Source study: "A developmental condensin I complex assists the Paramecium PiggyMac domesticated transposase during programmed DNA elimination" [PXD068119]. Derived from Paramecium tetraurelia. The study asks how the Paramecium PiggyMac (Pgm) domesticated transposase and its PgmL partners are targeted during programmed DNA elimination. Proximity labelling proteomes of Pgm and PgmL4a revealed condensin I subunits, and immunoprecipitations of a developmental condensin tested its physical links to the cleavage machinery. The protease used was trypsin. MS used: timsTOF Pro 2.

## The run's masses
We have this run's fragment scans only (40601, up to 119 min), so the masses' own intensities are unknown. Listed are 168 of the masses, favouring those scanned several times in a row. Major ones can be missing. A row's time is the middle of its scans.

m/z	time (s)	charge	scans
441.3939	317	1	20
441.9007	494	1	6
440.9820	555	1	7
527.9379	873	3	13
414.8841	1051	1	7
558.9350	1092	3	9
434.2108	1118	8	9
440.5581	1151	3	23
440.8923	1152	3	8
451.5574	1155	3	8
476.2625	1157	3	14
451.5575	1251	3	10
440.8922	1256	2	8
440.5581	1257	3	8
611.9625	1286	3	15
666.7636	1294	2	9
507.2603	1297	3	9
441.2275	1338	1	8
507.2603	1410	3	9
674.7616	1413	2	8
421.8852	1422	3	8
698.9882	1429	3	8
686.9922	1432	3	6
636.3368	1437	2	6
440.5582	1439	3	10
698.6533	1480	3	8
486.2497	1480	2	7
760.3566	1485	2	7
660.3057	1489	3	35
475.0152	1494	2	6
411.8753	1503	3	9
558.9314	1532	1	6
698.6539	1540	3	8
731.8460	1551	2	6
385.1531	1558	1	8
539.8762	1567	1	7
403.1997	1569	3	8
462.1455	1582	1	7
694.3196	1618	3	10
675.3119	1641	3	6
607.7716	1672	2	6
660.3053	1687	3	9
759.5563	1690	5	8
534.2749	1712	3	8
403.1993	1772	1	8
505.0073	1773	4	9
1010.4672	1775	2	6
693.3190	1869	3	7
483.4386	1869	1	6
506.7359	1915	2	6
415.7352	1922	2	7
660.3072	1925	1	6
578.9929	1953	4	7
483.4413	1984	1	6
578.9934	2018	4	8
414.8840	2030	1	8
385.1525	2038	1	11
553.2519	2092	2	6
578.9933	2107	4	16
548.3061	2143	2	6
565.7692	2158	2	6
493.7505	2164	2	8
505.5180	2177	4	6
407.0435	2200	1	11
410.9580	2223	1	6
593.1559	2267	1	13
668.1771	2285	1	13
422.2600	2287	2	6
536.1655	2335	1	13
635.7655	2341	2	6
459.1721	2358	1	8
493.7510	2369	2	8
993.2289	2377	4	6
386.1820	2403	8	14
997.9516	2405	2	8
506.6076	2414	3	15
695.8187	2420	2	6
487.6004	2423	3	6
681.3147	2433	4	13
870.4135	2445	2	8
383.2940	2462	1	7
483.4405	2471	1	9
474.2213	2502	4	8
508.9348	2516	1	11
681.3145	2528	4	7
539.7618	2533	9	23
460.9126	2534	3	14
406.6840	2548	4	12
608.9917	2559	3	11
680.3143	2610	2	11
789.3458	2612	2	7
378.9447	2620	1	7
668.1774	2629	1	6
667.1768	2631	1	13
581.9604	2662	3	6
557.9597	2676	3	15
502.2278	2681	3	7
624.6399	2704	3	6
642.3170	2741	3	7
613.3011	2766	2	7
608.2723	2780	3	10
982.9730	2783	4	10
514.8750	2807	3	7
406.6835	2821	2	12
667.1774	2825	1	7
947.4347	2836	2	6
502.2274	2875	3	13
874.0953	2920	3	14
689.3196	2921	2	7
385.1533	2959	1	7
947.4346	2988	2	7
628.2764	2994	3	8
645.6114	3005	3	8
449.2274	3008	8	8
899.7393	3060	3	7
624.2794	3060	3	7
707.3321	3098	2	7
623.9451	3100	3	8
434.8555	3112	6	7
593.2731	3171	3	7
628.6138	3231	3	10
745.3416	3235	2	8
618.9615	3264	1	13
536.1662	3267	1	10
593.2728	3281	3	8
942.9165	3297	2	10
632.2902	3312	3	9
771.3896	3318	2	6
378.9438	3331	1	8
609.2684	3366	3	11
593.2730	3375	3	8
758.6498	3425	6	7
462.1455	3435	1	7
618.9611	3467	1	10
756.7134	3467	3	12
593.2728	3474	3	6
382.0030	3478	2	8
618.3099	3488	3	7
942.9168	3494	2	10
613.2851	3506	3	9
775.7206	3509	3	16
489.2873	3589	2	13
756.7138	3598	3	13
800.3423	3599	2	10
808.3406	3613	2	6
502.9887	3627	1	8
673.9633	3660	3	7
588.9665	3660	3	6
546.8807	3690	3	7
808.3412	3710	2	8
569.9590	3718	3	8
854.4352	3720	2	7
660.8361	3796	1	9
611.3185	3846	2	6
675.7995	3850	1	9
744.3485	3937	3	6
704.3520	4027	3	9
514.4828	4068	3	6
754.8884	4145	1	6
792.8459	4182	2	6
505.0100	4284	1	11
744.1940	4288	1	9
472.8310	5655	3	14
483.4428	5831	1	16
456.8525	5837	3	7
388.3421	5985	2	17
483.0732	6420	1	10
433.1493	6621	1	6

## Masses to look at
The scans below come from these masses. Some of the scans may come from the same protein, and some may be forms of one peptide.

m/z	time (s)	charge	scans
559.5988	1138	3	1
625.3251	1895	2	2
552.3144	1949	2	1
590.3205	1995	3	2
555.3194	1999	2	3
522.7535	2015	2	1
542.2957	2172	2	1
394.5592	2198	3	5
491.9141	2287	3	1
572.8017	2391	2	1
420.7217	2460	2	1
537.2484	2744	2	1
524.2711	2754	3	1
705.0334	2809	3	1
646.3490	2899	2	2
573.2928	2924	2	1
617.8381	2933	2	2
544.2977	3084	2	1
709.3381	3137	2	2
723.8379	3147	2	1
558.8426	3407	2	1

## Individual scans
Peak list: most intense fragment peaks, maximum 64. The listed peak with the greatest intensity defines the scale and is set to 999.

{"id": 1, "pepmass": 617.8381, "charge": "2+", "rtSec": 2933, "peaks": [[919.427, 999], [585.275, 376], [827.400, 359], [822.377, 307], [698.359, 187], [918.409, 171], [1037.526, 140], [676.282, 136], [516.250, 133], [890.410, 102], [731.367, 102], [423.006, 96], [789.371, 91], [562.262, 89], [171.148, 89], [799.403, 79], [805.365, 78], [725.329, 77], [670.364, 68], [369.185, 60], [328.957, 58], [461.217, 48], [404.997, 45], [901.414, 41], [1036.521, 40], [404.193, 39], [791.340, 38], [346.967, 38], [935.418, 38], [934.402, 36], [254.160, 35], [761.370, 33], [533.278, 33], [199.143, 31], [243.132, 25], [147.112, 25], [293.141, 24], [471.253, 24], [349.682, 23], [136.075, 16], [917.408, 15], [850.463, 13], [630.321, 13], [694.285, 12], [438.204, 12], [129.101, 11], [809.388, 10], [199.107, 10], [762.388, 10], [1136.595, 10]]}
Matches:
#1 VVGEYANILEK (90%)
Source protein: Single-stranded DNA binding protein Ssb-like OB fold domain-containing protein (GSPATT00033846001, A0C0Q3)
Identified fragments: {"171.148": "a2", "670.364": "y6-NH3", "1036.521": "y9", "199.143": "b2", "147.112": "y1", "136.075": "Imm-Y", "850.463": "y7", "129.101": "y1-H2O"}

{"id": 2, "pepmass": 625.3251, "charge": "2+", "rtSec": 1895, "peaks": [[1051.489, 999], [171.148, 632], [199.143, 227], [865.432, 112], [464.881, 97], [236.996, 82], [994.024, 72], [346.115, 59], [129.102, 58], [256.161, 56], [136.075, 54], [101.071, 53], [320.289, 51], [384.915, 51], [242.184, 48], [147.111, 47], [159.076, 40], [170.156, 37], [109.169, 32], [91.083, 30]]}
Matches:
#1 VVGEYANQLEK (90%)
Source protein: a variant or close relative of Single-stranded DNA binding protein Ssb-like OB fold domain-containing protein (GSPATT00033846001, A0C0Q3)
Identified fragments: {"1051.489": "y9", "171.148": "a2", "199.143": "b2", "865.432": "y7", "129.102": "y1-H2O", "256.161": "b3", "136.075": "Imm-Y", "101.071": "Imm-Q", "147.111": "y1"}

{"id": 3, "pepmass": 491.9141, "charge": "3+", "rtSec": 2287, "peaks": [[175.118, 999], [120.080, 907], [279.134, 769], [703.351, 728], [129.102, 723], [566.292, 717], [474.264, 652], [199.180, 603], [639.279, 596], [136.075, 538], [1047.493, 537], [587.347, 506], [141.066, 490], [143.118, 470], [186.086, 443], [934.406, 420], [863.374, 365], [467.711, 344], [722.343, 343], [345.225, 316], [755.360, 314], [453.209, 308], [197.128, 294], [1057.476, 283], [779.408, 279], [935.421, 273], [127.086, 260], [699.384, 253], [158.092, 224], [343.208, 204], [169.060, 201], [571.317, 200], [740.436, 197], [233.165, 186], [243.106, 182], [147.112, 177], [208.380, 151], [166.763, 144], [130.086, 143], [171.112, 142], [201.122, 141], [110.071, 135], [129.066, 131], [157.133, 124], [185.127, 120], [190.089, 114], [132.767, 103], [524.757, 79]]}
Matches:
#1 ANQLLAC[Carbamidomethyl]HLYDR (99%)
Source protein: Uncharacterized protein (GSPATT00012342001, A0D1A1)
Identified fragments: {"175.118": "y1", "703.351": "y5", "566.292": "y4", "136.075": "Imm-Y", "1047.493": "y8", "186.086": "b2", "934.406": "y7", "863.374": "y6", "467.711": "y7 2+", "453.209": "y3", "158.092": "a2", "169.060": "b2-NH3", "110.071": "Imm-H"}

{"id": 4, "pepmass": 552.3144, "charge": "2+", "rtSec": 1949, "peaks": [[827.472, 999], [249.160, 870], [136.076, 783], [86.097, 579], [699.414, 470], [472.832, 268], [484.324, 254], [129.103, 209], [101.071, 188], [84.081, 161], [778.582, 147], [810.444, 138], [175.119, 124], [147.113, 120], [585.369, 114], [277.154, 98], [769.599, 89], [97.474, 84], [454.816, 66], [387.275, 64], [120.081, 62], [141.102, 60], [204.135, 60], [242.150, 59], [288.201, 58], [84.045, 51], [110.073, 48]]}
Matches:
#1 YIQNTPVIR (99%)
Source protein: DNA-directed RNA polymerase subunit beta (GSPATT00010750001, A0CUT2)
Identified fragments: {"827.472": "y7", "249.160": "a2", "136.076": "Imm-Y", "86.097": "Imm-L/I", "699.414": "y6", "484.324": "y4", "101.071": "Imm-Q", "810.444": "y7-NH3", "175.119": "y1", "585.369": "y5", "277.154": "b2", "387.275": "y3", "242.150": "int IQ", "288.201": "y2", "84.045": "Imm-Q-NH3"}

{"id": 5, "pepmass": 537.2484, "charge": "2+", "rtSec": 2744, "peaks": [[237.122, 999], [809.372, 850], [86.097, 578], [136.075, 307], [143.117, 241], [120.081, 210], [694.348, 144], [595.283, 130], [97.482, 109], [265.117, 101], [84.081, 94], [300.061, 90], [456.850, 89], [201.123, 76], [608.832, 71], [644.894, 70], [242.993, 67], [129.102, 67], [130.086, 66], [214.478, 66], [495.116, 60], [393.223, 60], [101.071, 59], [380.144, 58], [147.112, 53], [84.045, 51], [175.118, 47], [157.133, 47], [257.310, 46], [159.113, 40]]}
Matches:
#1 TYDVSDAFR (99%)
Source protein: DNA-directed RNA polymerase subunit beta (GSPATT00010750001, A0CUT2)
Identified fragments: {"237.122": "a2", "809.372": "y7", "136.075": "Imm-Y", "120.081": "Imm-F", "694.348": "y6", "595.283": "y5", "265.117": "b2", "393.223": "y3", "380.144": "b3", "175.118": "y1"}

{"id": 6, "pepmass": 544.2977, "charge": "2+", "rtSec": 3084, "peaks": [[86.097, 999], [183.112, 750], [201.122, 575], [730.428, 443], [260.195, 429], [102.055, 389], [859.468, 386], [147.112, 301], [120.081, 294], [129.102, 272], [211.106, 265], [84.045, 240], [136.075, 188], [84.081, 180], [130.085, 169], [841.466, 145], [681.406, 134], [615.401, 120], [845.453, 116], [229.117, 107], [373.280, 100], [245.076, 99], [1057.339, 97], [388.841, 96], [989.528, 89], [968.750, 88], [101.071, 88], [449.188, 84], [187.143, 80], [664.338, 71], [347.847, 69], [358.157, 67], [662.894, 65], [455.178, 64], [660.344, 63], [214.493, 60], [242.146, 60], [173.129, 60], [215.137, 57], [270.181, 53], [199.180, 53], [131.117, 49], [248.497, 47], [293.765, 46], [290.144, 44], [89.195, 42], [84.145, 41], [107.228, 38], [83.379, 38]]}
Matches:
#1 EVEDELLLK (99%)
Source protein: Uncharacterized protein (GSPATT00020741001, A0DVM1)
Identified fragments: {"86.097": "Imm-L/I", "201.122": "a2", "730.428": "y6", "260.195": "y2", "102.055": "a1", "859.468": "y7", "147.112": "y1", "129.102": "y1-H2O", "211.106": "b2-H2O", "84.045": "Imm-E-H2O", "84.081": "Imm-K-NH3", "130.085": "y1-NH3", "841.466": "y7-H2O", "615.401": "y5", "229.117": "b2", "373.280": "y3", "245.076": "int ED", "358.157": "b3", "455.178": "b4-H2O"}

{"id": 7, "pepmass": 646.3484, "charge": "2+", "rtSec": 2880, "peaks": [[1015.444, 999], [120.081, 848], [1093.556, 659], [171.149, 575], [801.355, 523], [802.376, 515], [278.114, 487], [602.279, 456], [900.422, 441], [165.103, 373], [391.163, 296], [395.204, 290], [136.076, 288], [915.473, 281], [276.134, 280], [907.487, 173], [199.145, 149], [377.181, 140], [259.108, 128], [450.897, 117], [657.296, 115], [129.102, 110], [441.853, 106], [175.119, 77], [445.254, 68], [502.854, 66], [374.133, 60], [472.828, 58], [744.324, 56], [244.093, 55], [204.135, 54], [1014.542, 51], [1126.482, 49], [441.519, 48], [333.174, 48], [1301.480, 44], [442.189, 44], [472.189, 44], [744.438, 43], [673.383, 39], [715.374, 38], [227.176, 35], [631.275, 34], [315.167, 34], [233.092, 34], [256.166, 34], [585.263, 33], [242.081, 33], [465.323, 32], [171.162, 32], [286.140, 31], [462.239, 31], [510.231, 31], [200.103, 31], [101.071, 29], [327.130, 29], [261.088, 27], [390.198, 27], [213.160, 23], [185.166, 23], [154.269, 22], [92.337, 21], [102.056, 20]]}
Against scan 1, this peptide measures about 57.02 Da heavier. Recurring here: that scan's b2. Moved by the same mass: that scan's y7 to 907.487, y9 to 1093.556.
Matches:
#1 VVGEYANILE[Carbamidomethyl]K (75%)
#2 something else (25%)
Source protein: Single-stranded DNA binding protein Ssb-like OB fold domain-containing protein (GSPATT00033846001, A0C0Q3), if the peptide is right
Identified fragments: {"1093.556": "y9", "171.149": "a2", "136.076": "Imm-Y", "907.487": "y7", "199.145": "b2", "129.102": "y1-H2O", "333.174": "y2", "744.438": "y6", "673.383": "y5", "315.167": "y2-H2O", "256.166": "b3", "286.140": "int VGE", "462.239": "int YANI", "102.056": "Imm-E"}

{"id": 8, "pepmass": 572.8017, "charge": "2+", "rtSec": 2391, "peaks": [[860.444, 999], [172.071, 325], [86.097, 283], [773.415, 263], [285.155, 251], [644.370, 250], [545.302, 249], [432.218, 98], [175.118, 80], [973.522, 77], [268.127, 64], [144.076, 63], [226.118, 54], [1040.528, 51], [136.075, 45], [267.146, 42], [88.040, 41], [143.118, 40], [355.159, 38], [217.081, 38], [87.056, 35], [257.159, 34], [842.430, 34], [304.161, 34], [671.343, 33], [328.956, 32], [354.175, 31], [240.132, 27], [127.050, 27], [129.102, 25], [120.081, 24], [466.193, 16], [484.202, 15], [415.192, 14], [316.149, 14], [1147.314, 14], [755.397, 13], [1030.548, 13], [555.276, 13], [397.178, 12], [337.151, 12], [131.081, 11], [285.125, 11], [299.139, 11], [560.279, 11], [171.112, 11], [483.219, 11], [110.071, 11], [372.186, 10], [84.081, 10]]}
Matches:
#1 NGLSEVIQER (99%)
Source protein: Single-stranded DNA binding protein Ssb-like OB fold domain-containing protein (GSPATT00033846001, A0C0Q3)
Identified fragments: {"860.444": "y7", "172.071": "b2", "86.097": "Imm-L/I", "773.415": "y6", "285.155": "b3", "644.370": "y5", "545.302": "y4", "432.218": "y3", "175.118": "y1", "973.522": "y8", "268.127": "b3-NH3", "144.076": "a2", "267.146": "b3-H2O", "143.118": "int GL-CO", "355.159": "b4-NH3", "217.081": "int SE", "87.056": "a1", "257.159": "a3", "842.430": "y7-H2O", "304.161": "y2", "354.175": "b4-H2O", "484.202": "b5-NH3", "415.192": "y3-NH3", "316.149": "int SEV", "755.397": "y6-H2O", "1030.548": "y9", "171.112": "int GL", "483.219": "b5-H2O", "372.186": "b4"}

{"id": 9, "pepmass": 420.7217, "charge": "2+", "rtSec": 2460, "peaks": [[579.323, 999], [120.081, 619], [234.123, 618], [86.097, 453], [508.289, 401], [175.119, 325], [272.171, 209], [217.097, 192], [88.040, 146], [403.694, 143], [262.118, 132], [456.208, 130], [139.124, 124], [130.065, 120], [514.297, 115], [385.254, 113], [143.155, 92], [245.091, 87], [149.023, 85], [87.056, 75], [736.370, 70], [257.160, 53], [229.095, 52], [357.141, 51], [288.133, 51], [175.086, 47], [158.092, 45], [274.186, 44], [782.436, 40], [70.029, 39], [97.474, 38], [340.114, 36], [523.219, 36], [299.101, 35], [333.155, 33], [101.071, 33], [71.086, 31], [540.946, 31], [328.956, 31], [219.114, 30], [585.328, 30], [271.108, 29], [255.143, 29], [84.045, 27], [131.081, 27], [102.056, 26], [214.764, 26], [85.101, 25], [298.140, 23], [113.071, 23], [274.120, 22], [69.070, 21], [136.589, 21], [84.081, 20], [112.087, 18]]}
Matches:
#1 NFASFVR (80%)
#2 something else (20%)
Source protein: HSF-type DNA-binding domain-containing protein (GSPATT00032704001, A0BWD5), if the peptide is right
Identified fragments: {"579.323": "y5", "120.081": "Imm-F", "234.123": "a2", "508.289": "y4", "175.119": "y1", "262.118": "b2", "245.091": "b2-NH3", "87.056": "a1", "257.160": "y2-NH3", "158.092": "y1-NH3", "274.186": "y2", "333.155": "b3", "219.114": "int FA", "112.087": "Imm-R-NH3"}

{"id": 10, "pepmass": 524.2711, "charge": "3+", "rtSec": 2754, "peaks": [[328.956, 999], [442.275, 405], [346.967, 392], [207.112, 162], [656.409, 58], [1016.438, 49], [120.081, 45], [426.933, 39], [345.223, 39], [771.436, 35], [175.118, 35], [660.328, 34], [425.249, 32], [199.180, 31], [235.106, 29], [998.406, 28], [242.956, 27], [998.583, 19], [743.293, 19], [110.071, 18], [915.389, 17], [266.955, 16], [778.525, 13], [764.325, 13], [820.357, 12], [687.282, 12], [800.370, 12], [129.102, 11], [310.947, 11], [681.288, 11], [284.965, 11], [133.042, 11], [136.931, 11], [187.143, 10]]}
Matches:
#1 SFSNHNLDTLPGIR (99%)
Source protein: Uncharacterized protein (GSPATT00020741001, A0DVM1)
Identified fragments: {"442.275": "y4", "207.112": "a2", "656.409": "y6", "1016.438": "b9", "120.081": "Imm-F", "345.223": "y3", "771.436": "y7", "175.118": "y1", "660.328": "y12-NH3 2+", "425.249": "y4-NH3", "235.106": "b2", "110.071": "Imm-H", "915.389": "b8", "687.282": "b6", "800.370": "b7"}

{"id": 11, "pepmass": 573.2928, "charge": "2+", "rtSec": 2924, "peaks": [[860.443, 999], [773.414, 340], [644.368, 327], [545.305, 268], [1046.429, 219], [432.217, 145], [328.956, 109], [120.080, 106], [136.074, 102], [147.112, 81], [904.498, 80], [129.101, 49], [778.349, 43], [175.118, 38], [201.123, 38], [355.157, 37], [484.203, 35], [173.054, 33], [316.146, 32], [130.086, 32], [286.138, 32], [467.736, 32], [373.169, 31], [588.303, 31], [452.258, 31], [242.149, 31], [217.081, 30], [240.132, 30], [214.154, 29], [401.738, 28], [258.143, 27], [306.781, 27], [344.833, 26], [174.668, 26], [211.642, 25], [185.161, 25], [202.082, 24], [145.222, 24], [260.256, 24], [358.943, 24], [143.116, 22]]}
Compared with scan 8, this peptide measures about 0.98 Da heavier. The peaks in common include scan 8's y1, y3, y4, y5, y6 and y7. Shifted by that mass: that scan's b2 to 173.054, b3 to 286.138, b4 to 373.169.
Matches:
#1 N[Deamidated]GLSEVIQER (98%)
Source protein: Single-stranded DNA binding protein Ssb-like OB fold domain-containing protein (GSPATT00033846001, A0C0Q3)
Identified fragments: {"860.443": "y7", "773.414": "y6", "644.368": "y5", "545.305": "y4", "432.217": "y3", "175.118": "y1", "201.123": "int LS", "355.157": "b4-H2O", "484.203": "b5-H2O", "173.054": "b2", "316.146": "int SEV", "286.138": "b3", "373.169": "b4", "242.149": "int IQ", "217.081": "int SE", "214.154": "int IQ-CO", "258.143": "a3"}

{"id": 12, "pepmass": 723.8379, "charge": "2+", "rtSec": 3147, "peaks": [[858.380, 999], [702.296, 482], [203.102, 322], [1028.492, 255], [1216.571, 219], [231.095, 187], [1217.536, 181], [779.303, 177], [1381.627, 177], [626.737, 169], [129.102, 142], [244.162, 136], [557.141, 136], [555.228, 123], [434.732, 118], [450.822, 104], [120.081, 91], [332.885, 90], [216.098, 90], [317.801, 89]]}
Matches:
#1 TESTGLGVFYGC[Carbamidomethyl]R (90%)
Source protein: glutamate dehydrogenase [NAD(P)(+)] (GSPATT00030062001, A0BLL2)
Identified fragments: {"858.380": "y7", "702.296": "y5", "203.102": "a2", "1028.492": "y9", "1216.571": "y11", "231.095": "b2", "555.228": "y4", "120.081": "Imm-F"}

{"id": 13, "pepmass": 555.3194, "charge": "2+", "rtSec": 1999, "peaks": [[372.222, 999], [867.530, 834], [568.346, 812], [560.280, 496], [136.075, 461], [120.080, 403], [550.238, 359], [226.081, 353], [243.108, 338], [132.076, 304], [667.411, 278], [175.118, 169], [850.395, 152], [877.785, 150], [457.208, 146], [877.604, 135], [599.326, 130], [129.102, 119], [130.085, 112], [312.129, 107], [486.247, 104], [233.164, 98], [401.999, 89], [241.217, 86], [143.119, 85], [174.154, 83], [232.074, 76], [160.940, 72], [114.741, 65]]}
Matches:
#1 NQSIVPVPQK (90%)
Source protein: ZZ-type domain-containing protein (GSPATT00012330001, A0D189)
Identified fragments: {"372.222": "y3", "867.530": "y8", "568.346": "y5", "226.081": "b2-NH3", "243.108": "b2", "667.411": "y6", "129.102": "y1-H2O", "130.085": "y1-NH3", "312.129": "b3-H2O"}

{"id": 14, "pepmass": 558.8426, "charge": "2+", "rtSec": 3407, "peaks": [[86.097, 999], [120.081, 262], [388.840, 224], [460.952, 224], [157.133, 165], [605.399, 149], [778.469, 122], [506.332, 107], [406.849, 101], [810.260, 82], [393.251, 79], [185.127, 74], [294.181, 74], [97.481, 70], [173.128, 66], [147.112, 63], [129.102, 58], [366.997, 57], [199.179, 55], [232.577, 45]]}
Matches:
#1 IANNVVLVFK (99%)
Source protein: DNA-directed RNA polymerase subunit beta (GSPATT00010750001, A0CUT2)
Identified fragments: {"86.097": "Imm-L/I", "120.081": "Imm-F", "157.133": "a2", "605.399": "y5", "506.332": "y4", "393.251": "y3", "185.127": "b2", "294.181": "y2", "147.112": "y1", "129.102": "y1-H2O"}

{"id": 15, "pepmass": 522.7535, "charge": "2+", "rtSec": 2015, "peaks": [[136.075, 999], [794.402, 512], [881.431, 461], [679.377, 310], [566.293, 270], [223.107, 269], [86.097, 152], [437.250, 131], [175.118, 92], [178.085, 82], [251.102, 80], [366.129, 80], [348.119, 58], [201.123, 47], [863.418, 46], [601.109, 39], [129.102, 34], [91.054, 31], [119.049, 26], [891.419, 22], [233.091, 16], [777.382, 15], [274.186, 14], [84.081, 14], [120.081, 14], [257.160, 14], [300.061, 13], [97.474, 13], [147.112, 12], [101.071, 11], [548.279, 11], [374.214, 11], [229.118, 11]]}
Matches:
#1 YSDIEYVR (99%)
Source protein: Single-stranded DNA binding protein Ssb-like OB fold domain-containing protein (GSPATT00033846001, A0C0Q3)
Identified fragments: {"136.075": "Imm-Y", "794.402": "y6", "881.431": "y7", "679.377": "y5", "566.293": "y4", "223.107": "a2", "86.097": "Imm-L/I", "437.250": "y3", "175.118": "y1", "251.102": "b2", "366.129": "b3", "348.119": "b3-H2O", "201.123": "int DI-CO", "863.418": "y7-H2O", "233.091": "b2-H2O", "777.382": "y6-NH3", "274.186": "y2", "257.160": "y2-NH3", "548.279": "y4-H2O", "229.118": "int DI"}

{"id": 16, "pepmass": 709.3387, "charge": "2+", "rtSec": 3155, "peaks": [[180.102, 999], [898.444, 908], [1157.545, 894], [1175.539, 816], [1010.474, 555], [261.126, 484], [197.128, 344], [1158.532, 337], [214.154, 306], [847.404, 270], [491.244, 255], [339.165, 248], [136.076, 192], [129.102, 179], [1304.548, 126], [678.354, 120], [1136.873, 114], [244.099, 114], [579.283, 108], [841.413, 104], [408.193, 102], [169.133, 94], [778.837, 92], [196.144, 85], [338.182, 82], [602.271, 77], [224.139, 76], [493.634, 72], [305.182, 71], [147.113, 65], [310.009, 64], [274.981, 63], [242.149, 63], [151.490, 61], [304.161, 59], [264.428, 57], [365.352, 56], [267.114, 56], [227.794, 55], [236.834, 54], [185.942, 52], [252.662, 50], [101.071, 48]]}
Matches:
#1 LM[Oxidation]FYDLQGEGTK (90%)
Source protein: Lysine--tRNA ligase (GSPATT00013037001, A0D3D4)
Identified fragments: {"1157.545": "y10", "1010.474": "y9", "261.126": "b2", "197.128": "b2-CH4SO", "847.404": "y8", "491.244": "y5", "136.076": "Imm-Y", "129.102": "y1-H2O", "579.283": "y10 2+", "408.193": "b3", "602.271": "y6-NH3", "305.182": "y3", "147.113": "y1", "101.071": "Imm-Q"}

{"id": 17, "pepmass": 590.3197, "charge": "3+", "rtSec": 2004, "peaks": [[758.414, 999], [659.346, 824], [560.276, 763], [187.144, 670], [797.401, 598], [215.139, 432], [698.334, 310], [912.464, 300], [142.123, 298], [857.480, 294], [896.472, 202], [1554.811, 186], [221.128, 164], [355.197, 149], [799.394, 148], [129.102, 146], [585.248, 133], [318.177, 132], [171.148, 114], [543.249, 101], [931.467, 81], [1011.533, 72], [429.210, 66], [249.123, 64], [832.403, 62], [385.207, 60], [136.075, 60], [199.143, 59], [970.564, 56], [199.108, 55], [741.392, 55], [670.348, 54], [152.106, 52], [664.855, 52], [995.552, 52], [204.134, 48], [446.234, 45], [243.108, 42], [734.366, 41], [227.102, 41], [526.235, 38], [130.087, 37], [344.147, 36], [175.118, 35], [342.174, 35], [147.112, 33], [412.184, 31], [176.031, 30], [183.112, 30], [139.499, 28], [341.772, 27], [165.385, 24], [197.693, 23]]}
Matches:
#1 ITPEKDDLVVVNQNGK (99%)
Source protein: Single-stranded DNA binding protein Ssb-like OB fold domain-containing protein (GSPATT00033846001, A0C0Q3)
Identified fragments: {"758.414": "y7", "659.346": "y6", "560.276": "y5", "187.144": "a2", "215.139": "b2", "698.334": "int PEKDDL", "912.464": "b8", "857.480": "y8", "1554.811": "y14", "355.197": "int PEK", "129.102": "y1-H2O", "585.248": "int PEKDD", "318.177": "y3", "171.148": "int VV-CO", "543.249": "y5-NH3", "1011.533": "b9", "429.210": "y4-NH3", "199.143": "int VV", "970.564": "y9", "199.108": "int TP", "741.392": "y7-NH3", "664.855": "y12 2+", "204.134": "y2", "446.234": "y4", "243.108": "int NQ", "227.102": "int PE", "130.087": "y1-NH3", "344.147": "int DDL", "342.174": "int VNQ", "147.112": "y1"}

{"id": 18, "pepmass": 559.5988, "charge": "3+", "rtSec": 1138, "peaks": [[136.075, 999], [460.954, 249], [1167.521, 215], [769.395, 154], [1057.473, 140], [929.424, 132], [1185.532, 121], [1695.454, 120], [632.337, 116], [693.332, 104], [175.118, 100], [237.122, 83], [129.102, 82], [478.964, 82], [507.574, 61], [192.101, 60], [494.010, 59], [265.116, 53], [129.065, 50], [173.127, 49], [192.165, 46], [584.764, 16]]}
Matches:
#1 GAYTVQQC[Carbamidomethyl]HTNIER (99%)
Source protein: Uncharacterized protein (GSPATT00020741001, A0DVM1)
Identified fragments: {"136.075": "Imm-Y", "1167.521": "y9-H2O", "769.395": "y6", "1057.473": "y8", "929.424": "y7", "1185.532": "y9", "632.337": "y5", "693.332": "y11 2+", "175.118": "y1", "237.122": "int YT-CO", "265.116": "int YT", "129.065": "b2", "584.764": "y9-NH3 2+"}

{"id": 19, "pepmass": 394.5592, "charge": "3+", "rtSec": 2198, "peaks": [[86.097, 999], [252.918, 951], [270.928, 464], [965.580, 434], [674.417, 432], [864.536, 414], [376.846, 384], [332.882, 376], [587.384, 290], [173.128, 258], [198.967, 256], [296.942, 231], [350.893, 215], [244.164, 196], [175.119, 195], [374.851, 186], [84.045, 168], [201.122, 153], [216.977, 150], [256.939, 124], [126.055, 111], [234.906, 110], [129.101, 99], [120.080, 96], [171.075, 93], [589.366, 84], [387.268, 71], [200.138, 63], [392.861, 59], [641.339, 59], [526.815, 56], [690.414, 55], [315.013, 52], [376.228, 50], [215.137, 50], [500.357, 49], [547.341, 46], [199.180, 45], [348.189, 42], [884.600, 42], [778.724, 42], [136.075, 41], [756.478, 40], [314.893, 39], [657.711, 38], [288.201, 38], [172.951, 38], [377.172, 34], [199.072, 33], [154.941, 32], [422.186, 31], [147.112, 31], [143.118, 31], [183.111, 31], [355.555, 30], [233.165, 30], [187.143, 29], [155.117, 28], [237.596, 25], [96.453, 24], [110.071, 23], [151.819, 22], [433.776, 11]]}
Matches: unassigned

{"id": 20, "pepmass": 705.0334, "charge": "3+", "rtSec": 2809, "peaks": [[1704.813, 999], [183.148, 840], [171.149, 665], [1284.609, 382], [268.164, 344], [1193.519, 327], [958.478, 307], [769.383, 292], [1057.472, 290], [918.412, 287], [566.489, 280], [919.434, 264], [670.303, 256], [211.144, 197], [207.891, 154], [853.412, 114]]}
Matches:
#1 VVPLGVYTVQQC[Carbamidomethyl]HTNIER (60%)
#2 something else (40%)
Source protein: a variant or close relative of Uncharacterized protein (GSPATT00020741001, A0DVM1), if the peptide is right
Identified fragments: {"1704.813": "y14", "183.148": "int PL-CO", "171.149": "a2", "1284.609": "y10", "268.164": "int PLG", "769.383": "y6", "1057.472": "y8", "211.144": "int PL"}

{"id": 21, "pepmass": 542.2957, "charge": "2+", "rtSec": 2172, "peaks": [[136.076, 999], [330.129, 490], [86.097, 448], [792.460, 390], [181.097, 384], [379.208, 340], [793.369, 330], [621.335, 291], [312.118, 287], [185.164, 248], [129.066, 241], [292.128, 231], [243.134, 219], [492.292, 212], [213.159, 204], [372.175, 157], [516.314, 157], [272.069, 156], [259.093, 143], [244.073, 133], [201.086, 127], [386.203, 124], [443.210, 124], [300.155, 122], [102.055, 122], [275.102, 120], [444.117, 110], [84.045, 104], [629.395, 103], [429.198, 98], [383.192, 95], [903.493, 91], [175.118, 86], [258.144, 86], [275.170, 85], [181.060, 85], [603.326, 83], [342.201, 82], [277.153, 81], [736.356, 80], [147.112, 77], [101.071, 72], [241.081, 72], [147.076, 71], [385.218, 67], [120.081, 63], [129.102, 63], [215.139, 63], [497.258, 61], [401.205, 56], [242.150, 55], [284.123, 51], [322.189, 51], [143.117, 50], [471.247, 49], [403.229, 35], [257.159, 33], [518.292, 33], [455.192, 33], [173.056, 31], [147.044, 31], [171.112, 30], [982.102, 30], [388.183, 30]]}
Matches:
#1 YQYLLQQK (99%)
Source protein: Uncharacterized protein (GSPATT00020741001, A0DVM1)
Identified fragments: {"136.076": "Imm-Y", "86.097": "Imm-L/I", "792.460": "y6", "292.128": "b2", "516.314": "y4", "386.203": "y3-NH3", "275.102": "b2-NH3", "84.045": "Imm-Q-NH3", "629.395": "y5", "903.493": "y7-NH3", "258.144": "y2-NH3", "275.170": "y2", "147.112": "y1", "101.071": "Imm-Q", "385.218": "y3-H2O", "129.102": "y1-H2O", "403.229": "y3", "257.159": "y2-H2O", "455.192": "b3"}

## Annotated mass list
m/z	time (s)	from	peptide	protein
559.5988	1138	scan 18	GAYTVQQC[Carbamidomethyl]HTNIER	Uncharacterized protein (A0DVM1)
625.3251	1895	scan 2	VVGEYANQLEK	a variant or close relative of Single-stranded DNA binding protein Ssb-like OB fold domain-containing protein (A0C0Q3)
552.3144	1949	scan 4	YIQNTPVIR	DNA-directed RNA polymerase subunit beta (A0CUT2)
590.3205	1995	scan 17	ITPEKDDLVVVNQNGK	Single-stranded DNA binding protein Ssb-like OB fold domain-containing protein (A0C0Q3)
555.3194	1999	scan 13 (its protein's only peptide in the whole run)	NQSIVPVPQK	ZZ-type domain-containing protein (A0D189) (rests on one peptide)
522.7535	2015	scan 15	YSDIEYVR	Single-stranded DNA binding protein Ssb-like OB fold domain-containing protein (A0C0Q3)
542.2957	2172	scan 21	YQYLLQQK	Uncharacterized protein (A0DVM1)
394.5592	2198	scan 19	unknown	-
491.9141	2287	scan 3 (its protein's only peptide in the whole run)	ANQLLAC[Carbamidomethyl]HLYDR	Uncharacterized protein (A0D1A1) (rests on one peptide)
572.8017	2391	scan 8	NGLSEVIQER	Single-stranded DNA binding protein Ssb-like OB fold domain-containing protein (A0C0Q3)
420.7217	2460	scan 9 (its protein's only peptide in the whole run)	NFASFVR (uncertain)	HSF-type DNA-binding domain-containing protein (A0BWD5), if the peptide is right (rests on one peptide)
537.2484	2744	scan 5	TYDVSDAFR	DNA-directed RNA polymerase subunit beta (A0CUT2)
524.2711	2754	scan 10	SFSNHNLDTLPGIR	Uncharacterized protein (A0DVM1)
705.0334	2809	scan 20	VVPLGVYTVQQC[Carbamidomethyl]HTNIER (uncertain)	a variant or close relative of Uncharacterized protein (A0DVM1), if the peptide is right
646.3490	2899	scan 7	VVGEYANILE[Carbamidomethyl]K (uncertain)	Single-stranded DNA binding protein Ssb-like OB fold domain-containing protein (A0C0Q3), if the peptide is right
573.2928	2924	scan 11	N[Deamidated]GLSEVIQER	Single-stranded DNA binding protein Ssb-like OB fold domain-containing protein (A0C0Q3)
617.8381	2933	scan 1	VVGEYANILEK	Single-stranded DNA binding protein Ssb-like OB fold domain-containing protein (A0C0Q3)
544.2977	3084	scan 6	EVEDELLLK	Uncharacterized protein (A0DVM1)
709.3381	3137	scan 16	LM[Oxidation]FYDLQGEGTK	Lysine--tRNA ligase (A0D3D4)
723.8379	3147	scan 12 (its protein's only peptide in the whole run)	TESTGLGVFYGC[Carbamidomethyl]R	glutamate dehydrogenase [NAD(P)(+)] (A0BLL2) (rests on one peptide)
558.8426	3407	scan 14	IANNVVLVFK	DNA-directed RNA polymerase subunit beta (A0CUT2)

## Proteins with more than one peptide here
- Scans 1, 2, 8, 11, 15 and 17: 5 peptides of Single-stranded DNA binding protein Ssb-like OB fold domain-containing protein (GSPATT00033846001, A0C0Q3) or of its close relatives. Scan 7 may belong here too.
- Scans 4, 5 and 14: 3 peptides of DNA-directed RNA polymerase subunit beta (GSPATT00010750001, A0CUT2). These scans cover residues 220-229, 260-268 and 1136-1144 of its 1214 residues.
- Scans 6, 10, 18 and 21: 4 peptides of Uncharacterized protein (GSPATT00020741001, A0DVM1). These scans cover residues 29-37, 208-215, 275-288 and 292-305 of its 315 residues. Scan 20 may belong here too.